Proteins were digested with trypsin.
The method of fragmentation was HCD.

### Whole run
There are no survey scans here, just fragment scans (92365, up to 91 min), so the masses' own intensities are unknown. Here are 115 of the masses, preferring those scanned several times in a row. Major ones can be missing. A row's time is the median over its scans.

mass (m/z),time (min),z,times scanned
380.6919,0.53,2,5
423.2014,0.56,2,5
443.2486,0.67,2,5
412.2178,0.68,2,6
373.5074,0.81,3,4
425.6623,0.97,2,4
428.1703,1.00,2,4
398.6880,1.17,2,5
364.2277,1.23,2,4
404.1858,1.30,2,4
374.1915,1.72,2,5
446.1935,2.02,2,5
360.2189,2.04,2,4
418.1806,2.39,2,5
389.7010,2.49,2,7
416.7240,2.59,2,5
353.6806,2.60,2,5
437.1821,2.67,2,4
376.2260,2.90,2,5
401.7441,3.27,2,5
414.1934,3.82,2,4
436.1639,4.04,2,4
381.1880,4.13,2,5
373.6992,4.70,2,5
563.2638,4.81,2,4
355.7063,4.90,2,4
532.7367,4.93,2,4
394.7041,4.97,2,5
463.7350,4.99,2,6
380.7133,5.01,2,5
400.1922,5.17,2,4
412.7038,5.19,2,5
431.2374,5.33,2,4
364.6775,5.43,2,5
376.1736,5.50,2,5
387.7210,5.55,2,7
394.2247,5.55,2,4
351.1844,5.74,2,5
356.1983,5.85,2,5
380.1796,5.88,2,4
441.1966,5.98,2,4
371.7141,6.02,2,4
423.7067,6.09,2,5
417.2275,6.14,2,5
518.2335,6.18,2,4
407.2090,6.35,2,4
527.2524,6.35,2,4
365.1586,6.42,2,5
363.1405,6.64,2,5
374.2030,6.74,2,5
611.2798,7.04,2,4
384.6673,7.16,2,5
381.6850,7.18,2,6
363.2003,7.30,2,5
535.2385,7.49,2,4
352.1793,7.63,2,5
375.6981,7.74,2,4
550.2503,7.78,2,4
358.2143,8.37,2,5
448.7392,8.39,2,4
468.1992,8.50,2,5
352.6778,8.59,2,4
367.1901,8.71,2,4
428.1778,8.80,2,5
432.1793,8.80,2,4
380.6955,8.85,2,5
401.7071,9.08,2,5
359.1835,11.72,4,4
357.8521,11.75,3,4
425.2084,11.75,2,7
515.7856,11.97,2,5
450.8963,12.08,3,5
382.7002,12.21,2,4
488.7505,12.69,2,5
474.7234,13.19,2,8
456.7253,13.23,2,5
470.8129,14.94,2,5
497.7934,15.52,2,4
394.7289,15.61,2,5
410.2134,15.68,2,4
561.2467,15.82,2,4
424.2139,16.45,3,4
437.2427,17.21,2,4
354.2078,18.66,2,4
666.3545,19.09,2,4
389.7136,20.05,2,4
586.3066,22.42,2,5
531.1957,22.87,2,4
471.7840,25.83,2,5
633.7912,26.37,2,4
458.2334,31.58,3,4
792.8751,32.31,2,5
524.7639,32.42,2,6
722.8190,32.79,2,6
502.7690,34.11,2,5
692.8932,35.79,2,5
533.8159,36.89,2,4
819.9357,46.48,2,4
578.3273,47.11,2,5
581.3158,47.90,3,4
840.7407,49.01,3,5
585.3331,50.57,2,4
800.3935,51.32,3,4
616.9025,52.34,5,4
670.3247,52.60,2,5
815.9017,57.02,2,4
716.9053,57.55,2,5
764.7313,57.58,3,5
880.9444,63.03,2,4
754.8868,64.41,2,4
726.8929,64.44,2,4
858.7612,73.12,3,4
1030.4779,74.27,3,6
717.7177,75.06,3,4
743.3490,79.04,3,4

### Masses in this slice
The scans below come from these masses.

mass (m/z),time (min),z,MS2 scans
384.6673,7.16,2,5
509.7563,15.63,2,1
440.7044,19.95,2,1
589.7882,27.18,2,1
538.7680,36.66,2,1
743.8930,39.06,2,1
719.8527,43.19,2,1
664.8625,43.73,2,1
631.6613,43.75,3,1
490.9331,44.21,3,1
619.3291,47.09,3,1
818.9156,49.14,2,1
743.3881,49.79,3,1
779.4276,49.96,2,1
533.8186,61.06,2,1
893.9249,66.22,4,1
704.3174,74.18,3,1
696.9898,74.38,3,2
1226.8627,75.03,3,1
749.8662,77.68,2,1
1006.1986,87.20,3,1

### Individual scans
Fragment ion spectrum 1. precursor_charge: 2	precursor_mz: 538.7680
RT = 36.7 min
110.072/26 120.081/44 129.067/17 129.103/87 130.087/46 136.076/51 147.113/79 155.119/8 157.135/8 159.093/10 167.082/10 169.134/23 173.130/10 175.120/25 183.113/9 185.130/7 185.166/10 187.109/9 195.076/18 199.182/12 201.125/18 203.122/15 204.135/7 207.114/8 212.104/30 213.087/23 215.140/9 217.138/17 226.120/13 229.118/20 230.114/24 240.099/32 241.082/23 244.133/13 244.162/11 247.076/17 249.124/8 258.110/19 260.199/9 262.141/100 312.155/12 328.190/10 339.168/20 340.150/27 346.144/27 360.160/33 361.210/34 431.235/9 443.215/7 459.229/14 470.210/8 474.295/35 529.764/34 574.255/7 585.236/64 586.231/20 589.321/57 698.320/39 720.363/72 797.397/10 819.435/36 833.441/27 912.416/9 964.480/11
Matched peaks: 262.141 -> y2; 129.103 -> y1-H2O; 147.113 -> y1; 720.363 -> y6; 585.236 -> b5-H2O; 589.321 -> y5; 130.087 -> y1-NH3; 698.320 -> b6-H2O; 819.435 -> y7; 474.295 -> y4; 529.764 -> p-H2O(2+); 361.210 -> y3; 360.160 -> int EVM; 240.099 -> b2-H2O; 346.144 -> int VMD; 340.150 -> b3-NH3; 230.114 -> a2; 241.082 -> b2-NH3; 339.168 -> b3-H2O; 229.118 -> int EV; 258.110 -> b2; 201.125 -> int EV-CO; 247.076 -> int MD; 459.229 -> int VMDL; 244.133 -> y2-H2O; 328.190 -> int DLV; 797.397 -> b7-H2O; 912.416 -> b8-H2O; 470.210 -> b4-H2O; 443.215 -> int DLVD
Sequences that fit:
1. QEVMDLVDK 99%

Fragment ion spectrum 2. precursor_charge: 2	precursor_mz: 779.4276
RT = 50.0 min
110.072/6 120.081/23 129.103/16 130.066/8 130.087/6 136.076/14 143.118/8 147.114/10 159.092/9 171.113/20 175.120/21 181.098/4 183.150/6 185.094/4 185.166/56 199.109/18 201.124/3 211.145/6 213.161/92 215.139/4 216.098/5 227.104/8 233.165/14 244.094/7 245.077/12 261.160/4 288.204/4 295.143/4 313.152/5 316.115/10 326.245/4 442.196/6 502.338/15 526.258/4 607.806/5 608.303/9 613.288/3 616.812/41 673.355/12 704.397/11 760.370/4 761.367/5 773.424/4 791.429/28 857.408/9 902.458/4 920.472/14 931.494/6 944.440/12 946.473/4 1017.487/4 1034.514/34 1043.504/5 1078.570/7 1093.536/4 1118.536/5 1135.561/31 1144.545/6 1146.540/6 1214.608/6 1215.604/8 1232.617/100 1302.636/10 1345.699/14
Matched peaks: 1232.617 -> y11; 213.161 -> b2; 185.166 -> a2; 616.812 -> y11(2+); 1034.514 -> y9; 1135.561 -> y10; 791.429 -> y7; 175.120 -> y1; 171.113 -> int PT-CO; 199.109 -> int PT; 502.338 -> y4; 1345.699 -> y12; 920.472 -> y8; 673.355 -> y12(2+); 704.397 -> y6; 608.303 -> y11-NH3(2+); 1215.604 -> y11-H2O isotope; 244.094 -> int NE; 183.150 -> int LP-CO; 1214.608 -> y11-H2O; 442.196 -> int PTNE; 211.145 -> int LP; 216.098 -> int TN; 1118.536 -> y10-NH3; 313.152 -> int PTN; 607.806 -> y11-H2O(2+); 1017.487 -> y9-NH3; 295.143 -> int PTN-H2O; 326.245 -> b3; 181.098 -> int PT-H2O; 215.139 -> int TL; 902.458 -> y8-H2O; 288.204 -> y2; 773.424 -> y7-H2O
Sequences that fit:
1. IVLPTNESSDTLLR 99%

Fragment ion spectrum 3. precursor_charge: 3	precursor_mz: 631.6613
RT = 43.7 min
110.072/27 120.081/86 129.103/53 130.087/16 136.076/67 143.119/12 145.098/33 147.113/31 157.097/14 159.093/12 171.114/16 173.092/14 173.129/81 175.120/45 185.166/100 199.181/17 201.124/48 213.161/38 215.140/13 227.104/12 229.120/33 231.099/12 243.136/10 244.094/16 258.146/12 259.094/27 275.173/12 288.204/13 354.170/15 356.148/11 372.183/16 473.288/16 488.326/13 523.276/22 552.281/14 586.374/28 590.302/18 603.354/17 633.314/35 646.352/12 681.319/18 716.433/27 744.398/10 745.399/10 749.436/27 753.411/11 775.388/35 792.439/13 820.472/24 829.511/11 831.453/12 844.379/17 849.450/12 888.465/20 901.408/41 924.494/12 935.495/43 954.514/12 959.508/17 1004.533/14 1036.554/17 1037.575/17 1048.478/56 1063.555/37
Matched peaks: 129.103 -> y1-H2O; 145.098 -> a2; 147.113 -> y1; 110.072 -> imm. H; 1037.575 -> y9; 130.087 -> y1-NH3; 173.092 -> b2; 924.494 -> y8; 275.173 -> y2; 258.146 -> y2-NH3; 753.411 -> y13(2+); 744.398 -> y13-H2O(2+)
Sequences that fit:
1. TAQSPEEILAAHLEQQK 90%
Another precursor seems to contribute: SIQDAYINAIR [z=2] - 175.120 -> y1; 201.124 -> b2; 288.204 -> y2; 473.288 -> y4; 586.374 -> y5; 749.436 -> y6; 820.472 -> y7; 935.495 -> y8; 1063.555 -> y9

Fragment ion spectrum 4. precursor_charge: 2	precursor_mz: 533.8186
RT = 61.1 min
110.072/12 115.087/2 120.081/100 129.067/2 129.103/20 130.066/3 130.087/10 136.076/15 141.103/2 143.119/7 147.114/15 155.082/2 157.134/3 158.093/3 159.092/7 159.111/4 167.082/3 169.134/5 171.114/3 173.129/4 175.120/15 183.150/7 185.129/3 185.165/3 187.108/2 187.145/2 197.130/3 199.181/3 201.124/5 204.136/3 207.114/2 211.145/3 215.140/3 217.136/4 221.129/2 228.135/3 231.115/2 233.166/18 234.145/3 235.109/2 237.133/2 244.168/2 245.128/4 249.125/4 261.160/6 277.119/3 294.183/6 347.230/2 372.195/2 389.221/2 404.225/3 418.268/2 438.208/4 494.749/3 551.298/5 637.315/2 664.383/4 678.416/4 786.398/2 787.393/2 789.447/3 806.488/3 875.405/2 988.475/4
Matched peaks: 120.081 -> imm. F; 129.103 -> y1-H2O; 233.166 -> a2; 147.114 -> y1; 130.087 -> y1-NH3; 261.160 -> b2; 201.124 -> y4-NH3(2+); 678.416 -> y6; 806.488 -> y7; 157.134 -> int LA-CO; 234.145 -> y2; 789.447 -> y7-NH3; 185.129 -> int LA; 418.268 -> y4; 347.230 -> y3; 389.221 -> b3; 372.195 -> b3-NH3
Sequences that fit:
1. FLQFLALSK 99%
Another precursor seems to contribute: VHTDHGEVIVADVVLFATGR [z=4] - 175.120 -> y1; 237.133 -> b2; 404.225 -> y4; 551.298 -> y5; 664.383 -> y6; 875.405 -> b8

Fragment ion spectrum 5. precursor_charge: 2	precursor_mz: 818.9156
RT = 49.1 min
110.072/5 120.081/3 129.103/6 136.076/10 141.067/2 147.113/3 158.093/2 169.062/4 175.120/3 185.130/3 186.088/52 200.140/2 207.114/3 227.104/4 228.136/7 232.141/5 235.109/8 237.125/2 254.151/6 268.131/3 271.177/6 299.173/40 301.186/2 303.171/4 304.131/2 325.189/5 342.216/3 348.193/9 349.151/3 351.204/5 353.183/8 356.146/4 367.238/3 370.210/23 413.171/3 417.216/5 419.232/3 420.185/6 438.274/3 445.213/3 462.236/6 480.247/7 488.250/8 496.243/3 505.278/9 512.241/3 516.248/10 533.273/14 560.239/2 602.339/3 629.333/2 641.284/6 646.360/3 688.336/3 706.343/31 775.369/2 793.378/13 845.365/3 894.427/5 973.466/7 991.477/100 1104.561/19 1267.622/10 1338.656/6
Matched peaks: 991.477 -> y9; 186.088 -> b2; 299.173 -> b3; 706.343 -> y6; 370.210 -> b4; 1104.561 -> y10; 533.273 -> b5; 793.378 -> y7; 136.076 -> imm. Y; 1267.622 -> y11; 516.248 -> b5-NH3; 348.193 -> int IAY; 505.278 -> a5; 353.183 -> b4-NH3; 235.109 -> int AY; 973.466 -> y9-H2O; 480.247 -> y4; 228.136 -> int NI; 462.236 -> y4-H2O; 271.177 -> a3; 1338.656 -> y12; 129.103 -> y1-H2O; 641.284 -> int PTSPEE; 894.427 -> y8; 351.204 -> y3; 169.062 -> b2-NH3; 356.146 -> int PEE; 227.104 -> int PE; 207.114 -> int AY-CO; 496.243 -> y9(2+); 147.113 -> y1; 120.081 -> imm. F; 646.360 -> b6; 512.241 -> int PTSPE; 185.130 -> int IA; 342.216 -> a4; 413.171 -> int PEEG; 688.336 -> y6-H2O; 200.140 -> int NI-CO; 158.093 -> a2; 629.333 -> b6-NH3; 560.239 -> int PEEGF; 775.369 -> y7-H2O
Sequences that fit:
1. ANIAYIPTSPEEGFK 99%

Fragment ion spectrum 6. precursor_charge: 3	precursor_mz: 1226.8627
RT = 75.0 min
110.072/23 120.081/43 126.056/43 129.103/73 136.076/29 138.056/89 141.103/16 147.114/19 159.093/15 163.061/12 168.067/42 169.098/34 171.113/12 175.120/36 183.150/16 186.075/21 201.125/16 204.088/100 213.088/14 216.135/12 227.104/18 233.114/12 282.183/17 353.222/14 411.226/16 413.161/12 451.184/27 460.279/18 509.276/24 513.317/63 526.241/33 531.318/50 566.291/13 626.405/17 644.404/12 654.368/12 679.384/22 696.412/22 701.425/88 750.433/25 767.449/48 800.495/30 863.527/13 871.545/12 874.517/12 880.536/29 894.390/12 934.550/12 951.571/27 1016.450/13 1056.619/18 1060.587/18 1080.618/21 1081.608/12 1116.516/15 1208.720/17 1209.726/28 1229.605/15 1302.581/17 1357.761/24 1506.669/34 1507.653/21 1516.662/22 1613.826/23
Matched peaks: none made
Sequences that fit: unassigned

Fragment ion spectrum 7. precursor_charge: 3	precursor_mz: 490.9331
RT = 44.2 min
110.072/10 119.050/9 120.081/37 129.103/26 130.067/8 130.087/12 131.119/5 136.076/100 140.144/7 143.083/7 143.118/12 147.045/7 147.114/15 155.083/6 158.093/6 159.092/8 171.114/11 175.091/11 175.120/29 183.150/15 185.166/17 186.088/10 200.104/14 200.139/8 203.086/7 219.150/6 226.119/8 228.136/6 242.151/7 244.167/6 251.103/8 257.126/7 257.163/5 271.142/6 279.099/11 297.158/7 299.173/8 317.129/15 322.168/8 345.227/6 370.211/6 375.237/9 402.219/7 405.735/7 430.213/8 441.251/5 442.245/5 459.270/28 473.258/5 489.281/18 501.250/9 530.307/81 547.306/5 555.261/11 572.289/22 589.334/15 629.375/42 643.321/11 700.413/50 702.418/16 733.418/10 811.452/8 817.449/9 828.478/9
Matched peaks: 530.307 -> y5; 700.413 -> y7; 629.375 -> y6; 175.120 -> y1; 459.270 -> y4; 572.289 -> b6; 317.129 -> b3; 200.104 -> int AQ; 143.118 -> int AV-CO; 175.091 -> a2; 171.114 -> int AV; 555.261 -> b6-NH3; 643.321 -> b7; 186.088 -> int AN; 501.250 -> b5; 828.478 -> y8; 299.173 -> int ANI; 200.139 -> int NI-CO; 811.452 -> y8-NH3; 430.213 -> b4; 143.083 -> int AA; 203.086 -> b2; 402.219 -> a4; 242.151 -> int AVA; 257.126 -> int ANA; 158.093 -> y1-NH3; 228.136 -> int NI; 271.142 -> int AAQ; 370.211 -> int ANIA; 345.227 -> y3; 257.163 -> y2-NH3; 442.245 -> y4-NH3; 473.258 -> a5
Sequences that fit:
1. MANIAAAQAVANAVR 99%

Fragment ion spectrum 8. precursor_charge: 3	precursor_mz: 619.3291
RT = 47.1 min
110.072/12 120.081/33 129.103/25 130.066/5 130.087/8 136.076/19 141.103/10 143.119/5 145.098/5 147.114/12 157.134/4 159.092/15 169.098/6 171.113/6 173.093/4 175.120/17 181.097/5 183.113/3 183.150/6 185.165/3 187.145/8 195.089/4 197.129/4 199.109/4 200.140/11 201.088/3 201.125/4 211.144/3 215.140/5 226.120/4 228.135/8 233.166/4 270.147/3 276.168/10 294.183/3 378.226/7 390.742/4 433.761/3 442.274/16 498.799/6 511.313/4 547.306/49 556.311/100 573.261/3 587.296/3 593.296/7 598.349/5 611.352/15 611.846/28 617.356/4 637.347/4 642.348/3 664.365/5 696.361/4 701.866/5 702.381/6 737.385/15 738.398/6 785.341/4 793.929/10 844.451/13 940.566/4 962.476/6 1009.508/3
Matched peaks: 175.120 -> y1; 737.385 -> y12(2+); 844.451 -> y14(2+); 793.929 -> y13(2+); 141.103 -> a2; 169.098 -> b2; 701.866 -> y11(2+); 637.347 -> y10(2+); 270.147 -> b3
Sequences that fit:
1. APTLAELTIEDEELRR 90%

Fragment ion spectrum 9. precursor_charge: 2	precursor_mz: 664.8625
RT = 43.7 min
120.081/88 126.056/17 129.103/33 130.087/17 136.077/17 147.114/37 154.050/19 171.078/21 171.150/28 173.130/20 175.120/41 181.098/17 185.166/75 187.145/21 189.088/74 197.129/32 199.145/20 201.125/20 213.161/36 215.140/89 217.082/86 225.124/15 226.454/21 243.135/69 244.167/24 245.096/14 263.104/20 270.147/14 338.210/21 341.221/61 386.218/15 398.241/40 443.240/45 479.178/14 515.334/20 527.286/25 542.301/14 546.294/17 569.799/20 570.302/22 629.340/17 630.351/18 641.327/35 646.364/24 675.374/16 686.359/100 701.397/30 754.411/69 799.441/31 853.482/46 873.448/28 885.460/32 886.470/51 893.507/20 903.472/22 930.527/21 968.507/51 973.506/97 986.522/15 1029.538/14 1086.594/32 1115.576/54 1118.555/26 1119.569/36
Matched peaks: 686.359 -> y8; 973.506 -> y11; 215.140 -> a2; 243.135 -> b2; 443.240 -> y5; 175.120 -> y1; 1086.594 -> y12; 799.441 -> y9; 338.210 -> b3-H2O; 629.340 -> y7; 225.124 -> b2-H2O; 386.218 -> y4; 542.301 -> y6
Sequences that fit:
1. ELISSLGSVGGPGR 99%

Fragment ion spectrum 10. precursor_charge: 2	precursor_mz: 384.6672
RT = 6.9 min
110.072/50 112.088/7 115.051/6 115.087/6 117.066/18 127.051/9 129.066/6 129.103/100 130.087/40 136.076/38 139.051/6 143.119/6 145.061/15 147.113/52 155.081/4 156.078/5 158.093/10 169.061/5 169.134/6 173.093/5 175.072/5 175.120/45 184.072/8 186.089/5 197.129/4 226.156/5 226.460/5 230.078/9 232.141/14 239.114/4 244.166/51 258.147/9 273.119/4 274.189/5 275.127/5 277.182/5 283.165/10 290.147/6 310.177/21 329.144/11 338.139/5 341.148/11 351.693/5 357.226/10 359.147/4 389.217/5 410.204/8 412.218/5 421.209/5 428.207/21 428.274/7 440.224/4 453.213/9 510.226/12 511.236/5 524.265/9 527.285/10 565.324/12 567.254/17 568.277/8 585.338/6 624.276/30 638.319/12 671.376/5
Matched peaks: 175.120 -> y1; 136.076 -> imm. Y; 624.276 -> y6; 117.066 -> a2; 567.254 -> y5; 145.061 -> b2; 158.093 -> y1-NH3; 453.213 -> y3; 127.051 -> b2-H2O; 184.072 -> b3-H2O; 112.088 -> imm. R-NH3; 290.147 -> y2; 275.127 -> y5-H2O(2+); 273.119 -> y2-NH3
Sequences that fit:
1. GSGGGYDR 90%

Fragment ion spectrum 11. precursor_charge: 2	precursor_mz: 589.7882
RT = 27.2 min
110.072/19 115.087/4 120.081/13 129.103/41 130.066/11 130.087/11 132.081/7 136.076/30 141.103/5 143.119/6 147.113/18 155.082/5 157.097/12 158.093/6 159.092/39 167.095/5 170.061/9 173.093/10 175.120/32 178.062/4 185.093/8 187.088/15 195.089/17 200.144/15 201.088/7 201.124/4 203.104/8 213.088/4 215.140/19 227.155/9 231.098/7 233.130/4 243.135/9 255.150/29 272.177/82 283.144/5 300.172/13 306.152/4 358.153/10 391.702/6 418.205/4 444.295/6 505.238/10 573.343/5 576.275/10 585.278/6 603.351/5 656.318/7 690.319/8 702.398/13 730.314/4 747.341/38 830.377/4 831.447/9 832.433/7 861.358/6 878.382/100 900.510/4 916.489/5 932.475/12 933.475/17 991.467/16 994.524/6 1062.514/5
Matched peaks: none made
Sequences that fit: unknown
Seems to contain ions of: WIMGNASGGER [z=2] - 175.120 -> y1; 300.172 -> b2; 418.205 -> y4; 505.238 -> y5; 576.275 -> y6; 690.319 -> y7; 747.341 -> y8; 878.382 -> y9; 991.467 -> y10

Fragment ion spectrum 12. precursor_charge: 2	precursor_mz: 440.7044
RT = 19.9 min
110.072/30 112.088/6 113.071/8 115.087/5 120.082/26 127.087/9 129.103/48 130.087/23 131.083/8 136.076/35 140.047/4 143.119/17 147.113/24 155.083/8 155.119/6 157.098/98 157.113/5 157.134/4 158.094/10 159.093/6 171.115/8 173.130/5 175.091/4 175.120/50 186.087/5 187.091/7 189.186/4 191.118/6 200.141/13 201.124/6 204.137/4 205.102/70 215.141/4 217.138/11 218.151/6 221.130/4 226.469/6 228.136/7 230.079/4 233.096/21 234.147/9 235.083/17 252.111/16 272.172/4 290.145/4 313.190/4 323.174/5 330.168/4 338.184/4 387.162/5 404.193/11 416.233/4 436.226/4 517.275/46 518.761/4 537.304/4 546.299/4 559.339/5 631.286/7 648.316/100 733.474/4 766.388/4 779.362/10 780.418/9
Matched peaks: 648.316 -> y5; 205.102 -> a2; 175.120 -> y1; 517.275 -> y4; 233.096 -> b2; 404.193 -> y3; 158.094 -> y1-NH3; 779.362 -> y6; 631.286 -> y5-NH3; 112.088 -> imm. R-NH3; 387.162 -> y3-NH3; 290.145 -> y2
Sequences that fit:
1. TMMLNDR 99%

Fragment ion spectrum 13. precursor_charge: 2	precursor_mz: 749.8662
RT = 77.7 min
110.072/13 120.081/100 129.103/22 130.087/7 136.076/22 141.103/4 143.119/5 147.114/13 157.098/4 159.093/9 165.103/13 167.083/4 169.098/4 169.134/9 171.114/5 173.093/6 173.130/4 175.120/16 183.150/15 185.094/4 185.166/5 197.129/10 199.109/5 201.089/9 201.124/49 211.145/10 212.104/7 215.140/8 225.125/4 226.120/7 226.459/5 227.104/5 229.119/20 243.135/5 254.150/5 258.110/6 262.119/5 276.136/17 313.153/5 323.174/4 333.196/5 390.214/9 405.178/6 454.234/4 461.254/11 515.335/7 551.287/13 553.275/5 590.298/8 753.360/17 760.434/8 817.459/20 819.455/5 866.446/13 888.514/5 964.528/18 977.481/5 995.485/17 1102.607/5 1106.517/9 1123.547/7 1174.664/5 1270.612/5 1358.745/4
Matched peaks: 120.081 -> imm. F; 201.124 -> a2; 129.103 -> y1-H2O; 136.076 -> imm. Y; 229.119 -> b2; 753.360 -> y6; 276.136 -> int FQ; 995.485 -> y8; 147.114 -> y1; 866.446 -> y7; 461.254 -> y4; 390.214 -> y3; 201.089 -> int EA; 1106.517 -> y9-NH3; 159.093 -> imm. W; 215.140 -> int EI-CO; 590.298 -> y5; 1123.547 -> y9; 130.087 -> y1-NH3; 258.110 -> int QE; 405.178 -> int FQE; 173.093 -> int EA-CO; 333.196 -> y2; 1270.612 -> y10; 243.135 -> int EI; 553.275 -> y9-H2O(2+); 977.481 -> y8-H2O; 225.125 -> int EI-H2O
Sequences that fit:
1. DIFQEIYEAGWK 99%

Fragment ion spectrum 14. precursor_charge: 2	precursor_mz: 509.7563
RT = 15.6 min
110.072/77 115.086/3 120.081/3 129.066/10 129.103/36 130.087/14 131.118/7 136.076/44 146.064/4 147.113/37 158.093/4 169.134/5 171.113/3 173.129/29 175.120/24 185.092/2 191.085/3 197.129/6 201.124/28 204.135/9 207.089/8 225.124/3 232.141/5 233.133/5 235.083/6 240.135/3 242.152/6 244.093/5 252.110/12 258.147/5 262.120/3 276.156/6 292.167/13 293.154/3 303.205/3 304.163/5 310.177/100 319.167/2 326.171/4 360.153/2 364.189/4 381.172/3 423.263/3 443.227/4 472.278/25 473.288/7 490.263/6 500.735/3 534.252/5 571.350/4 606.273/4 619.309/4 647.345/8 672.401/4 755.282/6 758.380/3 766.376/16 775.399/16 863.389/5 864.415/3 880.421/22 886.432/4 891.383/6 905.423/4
Matched peaks: 147.113 -> y1; 129.103 -> y1-H2O; 130.087 -> y1-NH3; 276.156 -> y2; 258.147 -> y2-H2O; 905.423 -> y8; 606.273 -> y5; 171.113 -> b2
Sequences that fit:
1. LGEISENEK 90%
Another precursor seems to contribute: HNFELSDR [z=2] - 175.120 -> y1; 252.110 -> b2; 490.263 -> y4; 619.309 -> y5; 766.376 -> y6; 880.421 -> y7

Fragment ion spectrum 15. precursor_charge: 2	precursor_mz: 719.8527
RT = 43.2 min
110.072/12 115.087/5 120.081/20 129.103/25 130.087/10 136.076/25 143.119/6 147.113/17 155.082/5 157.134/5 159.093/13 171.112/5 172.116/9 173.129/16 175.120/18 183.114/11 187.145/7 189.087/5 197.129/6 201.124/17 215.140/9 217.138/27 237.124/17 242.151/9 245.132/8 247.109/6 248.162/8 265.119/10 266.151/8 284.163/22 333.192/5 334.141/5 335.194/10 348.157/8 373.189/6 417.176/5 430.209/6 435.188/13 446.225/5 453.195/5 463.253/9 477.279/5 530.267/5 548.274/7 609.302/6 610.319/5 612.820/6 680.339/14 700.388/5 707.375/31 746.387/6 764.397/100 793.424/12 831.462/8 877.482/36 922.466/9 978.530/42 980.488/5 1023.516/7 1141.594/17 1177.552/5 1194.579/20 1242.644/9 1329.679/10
Matched peaks: 217.138 -> a2; 120.081 -> imm. F; 1194.579 -> y11; 175.120 -> y1; 680.339 -> y6; 793.424 -> y7; 922.466 -> y8; 245.132 -> b2; 1023.516 -> y9; 609.302 -> y5; 333.192 -> y3; 1177.552 -> y11-NH3
Sequences that fit:
1. MLGNTEIAFESAR 99%

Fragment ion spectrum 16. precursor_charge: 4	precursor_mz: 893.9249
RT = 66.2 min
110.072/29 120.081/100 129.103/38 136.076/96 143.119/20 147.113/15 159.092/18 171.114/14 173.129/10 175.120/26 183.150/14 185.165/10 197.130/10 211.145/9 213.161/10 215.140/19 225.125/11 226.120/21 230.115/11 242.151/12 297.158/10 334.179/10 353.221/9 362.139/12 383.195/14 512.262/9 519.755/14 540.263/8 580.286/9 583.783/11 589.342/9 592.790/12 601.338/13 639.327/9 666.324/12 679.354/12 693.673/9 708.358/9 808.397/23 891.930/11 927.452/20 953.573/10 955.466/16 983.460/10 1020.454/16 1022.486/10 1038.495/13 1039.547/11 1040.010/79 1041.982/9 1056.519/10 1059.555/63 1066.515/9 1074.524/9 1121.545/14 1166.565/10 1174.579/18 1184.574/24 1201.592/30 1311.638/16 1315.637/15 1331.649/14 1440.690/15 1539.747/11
Matched peaks: 120.081 -> imm. F; 136.076 -> imm. Y; 1040.010 -> y18(2+); 1059.555 -> y9; 110.072 -> imm. H; 175.120 -> y1; 1184.574 -> b11; 808.397 -> b8; 226.120 -> int PQ; 927.452 -> y16(2+); 143.119 -> a2; 1174.579 -> y10; 159.092 -> imm. W; 1311.638 -> y11; 955.466 -> b9; 1440.690 -> y12; 1121.545 -> y19(2+); 1331.649 -> b12; 519.755 -> b10-H2O(2+); 171.114 -> b2; 1038.495 -> b10-H2O; 679.354 -> b7; 666.324 -> b12(2+); 592.790 -> b11(2+); 891.930 -> y15(2+); 1539.747 -> y13; 230.115 -> int TQ; 583.783 -> b11-H2O(2+); 213.161 -> int IV; 185.165 -> int IV-CO; 297.158 -> b4-H2O; 1056.519 -> b10; 1166.565 -> b11-H2O; 693.673 -> y18(3+); 580.286 -> b6; 639.327 -> int PQAGWV; 540.263 -> int PQAGW
Sequences that fit:
1. AVGSHQVEFTQFYPQAGWVEHDPMEIVESVR 99%

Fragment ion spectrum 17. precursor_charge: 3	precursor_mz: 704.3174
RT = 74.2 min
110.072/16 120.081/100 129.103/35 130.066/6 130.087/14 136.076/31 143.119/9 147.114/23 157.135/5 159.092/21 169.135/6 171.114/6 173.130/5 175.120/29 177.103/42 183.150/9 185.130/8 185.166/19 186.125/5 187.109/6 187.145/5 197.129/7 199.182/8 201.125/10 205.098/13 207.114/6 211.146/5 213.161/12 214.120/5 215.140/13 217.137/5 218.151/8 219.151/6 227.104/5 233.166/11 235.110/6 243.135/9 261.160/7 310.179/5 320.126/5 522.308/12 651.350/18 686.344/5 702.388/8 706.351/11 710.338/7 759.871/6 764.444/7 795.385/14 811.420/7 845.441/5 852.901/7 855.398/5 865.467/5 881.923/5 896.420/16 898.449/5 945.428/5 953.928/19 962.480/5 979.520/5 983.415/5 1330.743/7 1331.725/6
Matched peaks: 120.081 -> imm. F; 177.103 -> a2; 175.120 -> y1; 953.928 -> y17(2+); 651.350 -> y5; 896.420 -> y16(2+); 795.385 -> y14(2+); 205.098 -> b2; 215.140 -> int TI; 522.308 -> y4; 201.125 -> int SL; 243.135 -> int IE; 143.119 -> int AV-CO; 852.901 -> y15(2+); 197.129 -> int TI-H2O; 764.444 -> y6; 710.338 -> y12(2+); 207.114 -> int FS-CO; 171.114 -> int AV; 235.110 -> int FS; 759.871 -> y13(2+); 187.145 -> int TI-CO; 979.520 -> y8; 173.130 -> int SL-CO; 945.428 -> y17-NH3(2+); 320.126 -> b3
Sequences that fit:
1. GFDSDAVEASMNTIEFSLR plus a sodium ion in place of a proton (+21.982 Da), site not determined 90%

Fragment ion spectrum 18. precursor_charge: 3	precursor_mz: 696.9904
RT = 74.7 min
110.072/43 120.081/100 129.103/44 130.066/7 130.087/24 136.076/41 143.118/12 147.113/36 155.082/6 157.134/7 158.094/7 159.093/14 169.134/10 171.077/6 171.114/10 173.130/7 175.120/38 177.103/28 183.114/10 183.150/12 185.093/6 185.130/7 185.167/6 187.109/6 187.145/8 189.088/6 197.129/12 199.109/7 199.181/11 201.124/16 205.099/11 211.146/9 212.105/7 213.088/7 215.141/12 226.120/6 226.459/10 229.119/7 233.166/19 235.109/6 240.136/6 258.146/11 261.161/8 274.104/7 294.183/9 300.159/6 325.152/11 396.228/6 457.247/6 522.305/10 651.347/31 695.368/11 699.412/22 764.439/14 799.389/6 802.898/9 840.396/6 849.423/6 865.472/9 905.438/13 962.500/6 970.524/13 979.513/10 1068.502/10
Against scan 17, the neutral mass is about 21.98 Da lighter. Recurring here: that scan's b2, y1, y4, y5, y6 and y8.
Matched peaks: 120.081 -> imm. F; 175.120 -> y1; 651.347 -> y5; 177.103 -> a2; 764.439 -> y6; 205.099 -> b2; 522.305 -> y4; 979.513 -> y8; 865.472 -> y7; 274.104 -> int SDA; 158.094 -> y1-NH3; 962.500 -> y8-NH3
Sequences that fit:
1. GFDSDAVEASMNTIEFSLR 90%

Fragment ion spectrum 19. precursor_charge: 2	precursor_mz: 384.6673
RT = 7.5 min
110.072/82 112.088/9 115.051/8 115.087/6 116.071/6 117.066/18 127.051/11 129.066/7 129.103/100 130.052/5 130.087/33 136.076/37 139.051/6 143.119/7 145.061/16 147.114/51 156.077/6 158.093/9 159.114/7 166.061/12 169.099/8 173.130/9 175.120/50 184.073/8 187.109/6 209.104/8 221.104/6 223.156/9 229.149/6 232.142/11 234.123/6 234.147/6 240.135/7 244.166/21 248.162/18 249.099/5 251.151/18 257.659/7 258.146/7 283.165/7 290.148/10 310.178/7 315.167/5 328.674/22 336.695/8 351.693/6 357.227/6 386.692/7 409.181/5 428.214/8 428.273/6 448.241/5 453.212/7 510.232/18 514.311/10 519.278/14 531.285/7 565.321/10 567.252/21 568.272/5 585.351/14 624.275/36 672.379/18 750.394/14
The same precursor as scan 10. Recurring here: that scan's b2, y1, y2, y3, y5 and y6.
Matched peaks: 175.120 -> y1; 136.076 -> imm. Y; 624.275 -> y6; 567.252 -> y5; 510.232 -> y4; 117.066 -> a2; 145.061 -> b2; 127.051 -> b2-H2O; 290.148 -> y2; 158.093 -> y1-NH3; 112.088 -> imm. R-NH3; 184.073 -> b3-H2O; 453.212 -> y3
Sequences that fit:
1. GSGGGYDR 95%

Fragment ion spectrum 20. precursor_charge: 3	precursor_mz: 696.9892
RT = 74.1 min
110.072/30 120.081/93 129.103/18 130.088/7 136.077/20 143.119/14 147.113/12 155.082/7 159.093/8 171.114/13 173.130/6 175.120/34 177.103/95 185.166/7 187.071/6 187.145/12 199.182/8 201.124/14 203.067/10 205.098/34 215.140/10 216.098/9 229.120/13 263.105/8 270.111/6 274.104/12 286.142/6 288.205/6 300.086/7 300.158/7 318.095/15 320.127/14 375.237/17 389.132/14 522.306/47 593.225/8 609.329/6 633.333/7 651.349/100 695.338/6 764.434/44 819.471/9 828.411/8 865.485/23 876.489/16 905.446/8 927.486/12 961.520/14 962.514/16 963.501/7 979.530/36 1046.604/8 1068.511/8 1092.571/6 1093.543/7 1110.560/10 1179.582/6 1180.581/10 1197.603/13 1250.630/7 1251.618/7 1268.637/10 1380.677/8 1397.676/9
Same precursor as scan 18. The peaks in common include scan 18's b2, y1, y4, y5, y6, y7 and y8.
Matched peaks: 651.349 -> y5; 177.103 -> a2; 120.081 -> imm. F; 522.306 -> y4; 764.434 -> y6; 979.530 -> y8; 175.120 -> y1; 205.098 -> b2; 865.485 -> y7; 375.237 -> y3; 318.095 -> int DSD; 143.119 -> int AV-CO; 389.132 -> int DSDA; 201.124 -> int SL; 320.127 -> b3; 961.520 -> y8-H2O; 229.120 -> int VE; 171.114 -> int AV; 1197.603 -> y10; 274.104 -> int SDA; 187.145 -> int TI-CO; 1180.581 -> y10-NH3; 203.067 -> int DS; 1268.637 -> y11; 1110.560 -> y9; 215.140 -> int TI; 1397.676 -> y12; 216.098 -> int NT; 263.105 -> int FD; 593.225 -> b6; 633.333 -> y5-H2O; 300.086 -> int DSD-H2O; 300.158 -> int AVE; 1250.630 -> y11-H2O; 1093.543 -> y9-NH3; 1251.618 -> y11-NH3; 1179.582 -> y10-H2O; 187.071 -> int DA; 173.130 -> int SL-CO; 286.142 -> int DAV; 1092.571 -> y9-H2O; 288.205 -> y2
Sequences that fit:
1. GFDSDAVEASMNTIEFSLR 99%

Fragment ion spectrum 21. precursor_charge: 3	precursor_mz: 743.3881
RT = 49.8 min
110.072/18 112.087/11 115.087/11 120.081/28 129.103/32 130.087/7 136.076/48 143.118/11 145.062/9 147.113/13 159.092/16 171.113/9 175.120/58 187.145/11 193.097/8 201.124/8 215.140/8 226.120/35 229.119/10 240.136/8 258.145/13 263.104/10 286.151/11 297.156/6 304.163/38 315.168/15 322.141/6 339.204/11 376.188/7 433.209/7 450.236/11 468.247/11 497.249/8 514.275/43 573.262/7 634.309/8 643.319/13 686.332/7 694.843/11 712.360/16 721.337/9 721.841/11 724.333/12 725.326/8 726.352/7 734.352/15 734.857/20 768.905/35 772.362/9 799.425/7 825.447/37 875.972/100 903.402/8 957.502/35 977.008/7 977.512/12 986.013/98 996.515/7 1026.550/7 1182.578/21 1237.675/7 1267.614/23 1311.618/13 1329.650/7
Matched peaks: 875.972 -> y16(2+); 986.013 -> y18(2+); 175.120 -> y1; 136.076 -> imm. Y; 514.275 -> y5; 825.447 -> y15(2+); 957.502 -> y17(2+); 768.905 -> y14(2+); 1267.614 -> y12; 712.360 -> y13(2+); 315.168 -> b4; 258.145 -> b3; 643.319 -> y6; 977.512 -> y18-H2O(2+) isotope; 286.151 -> y2-NH3; 143.118 -> int GL-CO; 187.145 -> int TI-CO; 112.087 -> imm. R-NH3; 171.113 -> int GL; 772.362 -> y7; 145.062 -> b2; 240.136 -> b3-H2O; 215.140 -> int TI; 497.249 -> y5-NH3; 634.309 -> y12(2+); 903.402 -> y8; 977.008 -> y18-H2O(2+); 322.141 -> int GYT; 297.156 -> b4-H2O
Sequences that fit:
1. SGLGYTIIRPGPLMEEPGGQR 99%

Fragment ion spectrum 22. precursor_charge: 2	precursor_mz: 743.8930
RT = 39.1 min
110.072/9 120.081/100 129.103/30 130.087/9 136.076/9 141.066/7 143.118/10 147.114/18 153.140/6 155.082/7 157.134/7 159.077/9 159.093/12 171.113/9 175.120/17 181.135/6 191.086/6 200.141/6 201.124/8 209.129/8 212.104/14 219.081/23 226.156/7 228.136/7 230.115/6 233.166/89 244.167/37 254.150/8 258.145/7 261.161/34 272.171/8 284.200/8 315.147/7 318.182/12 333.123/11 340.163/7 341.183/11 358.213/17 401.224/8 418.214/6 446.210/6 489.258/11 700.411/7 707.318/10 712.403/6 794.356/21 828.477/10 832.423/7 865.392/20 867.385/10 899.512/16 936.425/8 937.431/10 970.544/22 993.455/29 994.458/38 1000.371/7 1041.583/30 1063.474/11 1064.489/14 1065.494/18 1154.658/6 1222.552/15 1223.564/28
Compared with scan 7, this peptide measures about 15.99 Da heavier. The peaks in common include that scan's y1, y7 and y8. Shifted by that mass: scan 7's b2 to 219.081, b3 to 333.123, b4 to 446.210.
Matched peaks: 1041.583 -> y11; 219.081 -> b2; 970.544 -> y10; 175.120 -> y1; 899.512 -> y9; 333.123 -> b3; 828.477 -> y8; 155.082 -> b2-CH4SO; 700.411 -> y7; 1154.658 -> y12; 191.086 -> a2; 418.214 -> a4; 446.210 -> b4
Sequences that fit:
1. M(ox)ANIAAAQAVANAVR 99%

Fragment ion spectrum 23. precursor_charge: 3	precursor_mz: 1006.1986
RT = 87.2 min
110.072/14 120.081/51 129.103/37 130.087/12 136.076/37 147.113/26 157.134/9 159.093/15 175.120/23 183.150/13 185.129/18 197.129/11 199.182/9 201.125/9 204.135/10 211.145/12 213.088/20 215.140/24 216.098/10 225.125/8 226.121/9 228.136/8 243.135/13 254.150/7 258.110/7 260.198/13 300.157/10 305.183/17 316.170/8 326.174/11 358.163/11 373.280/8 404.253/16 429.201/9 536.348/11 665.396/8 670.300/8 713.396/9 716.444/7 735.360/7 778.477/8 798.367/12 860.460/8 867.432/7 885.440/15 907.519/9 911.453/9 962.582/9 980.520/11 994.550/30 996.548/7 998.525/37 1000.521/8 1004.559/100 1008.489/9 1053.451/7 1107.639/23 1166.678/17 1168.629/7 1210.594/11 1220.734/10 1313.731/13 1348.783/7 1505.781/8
Matched peaks: 998.525 -> b8; 129.103 -> y1-H2O; 136.076 -> imm. Y; 994.550 -> y8; 147.113 -> y1; 1107.639 -> y9; 885.440 -> b7; 260.198 -> y2; 130.087 -> y1-NH3; 326.174 -> int LPD; 1210.594 -> b10; 980.520 -> b8-H2O; 536.348 -> y4; 1220.734 -> y10; 907.519 -> y7; 665.396 -> y5; 778.477 -> y6; 373.280 -> y3; 1000.521 -> p-NH3(3+); 1348.783 -> y11; 867.432 -> b7-H2O
Sequences that fit:
1. KYETLSYLPDLSEEQLLSEIEYLLK 90%

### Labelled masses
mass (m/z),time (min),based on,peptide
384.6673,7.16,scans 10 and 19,GSGGGYDR
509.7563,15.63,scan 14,LGEISENEK
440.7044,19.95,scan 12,TMMLNDR
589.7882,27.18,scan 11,no label
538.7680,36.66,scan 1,QEVMDLVDK
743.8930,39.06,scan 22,M(ox)ANIAAAQAVANAVR
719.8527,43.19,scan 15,MLGNTEIAFESAR
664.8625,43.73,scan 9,ELISSLGSVGGPGR
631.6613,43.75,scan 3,TAQSPEEILAAHLEQQK
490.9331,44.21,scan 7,MANIAAAQAVANAVR
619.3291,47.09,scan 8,APTLAELTIEDEELRR
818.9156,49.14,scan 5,ANIAYIPTSPEEGFK
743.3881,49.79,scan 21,SGLGYTIIRPGPLMEEPGGQR
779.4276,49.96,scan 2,IVLPTNESSDTLLR
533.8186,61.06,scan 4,FLQFLALSK
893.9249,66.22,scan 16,AVGSHQVEFTQFYPQAGWVEHDPMEIVESVR
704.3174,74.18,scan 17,GFDSDAVEASMNTIEFSLR + a sodium ion in place of a proton (+21.982 Da) (site open)
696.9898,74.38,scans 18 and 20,GFDSDAVEASMNTIEFSLR
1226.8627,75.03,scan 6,no label
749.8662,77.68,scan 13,DIFQEIYEAGWK
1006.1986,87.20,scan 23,KYETLSYLPDLSEEQLLSEIEYLLK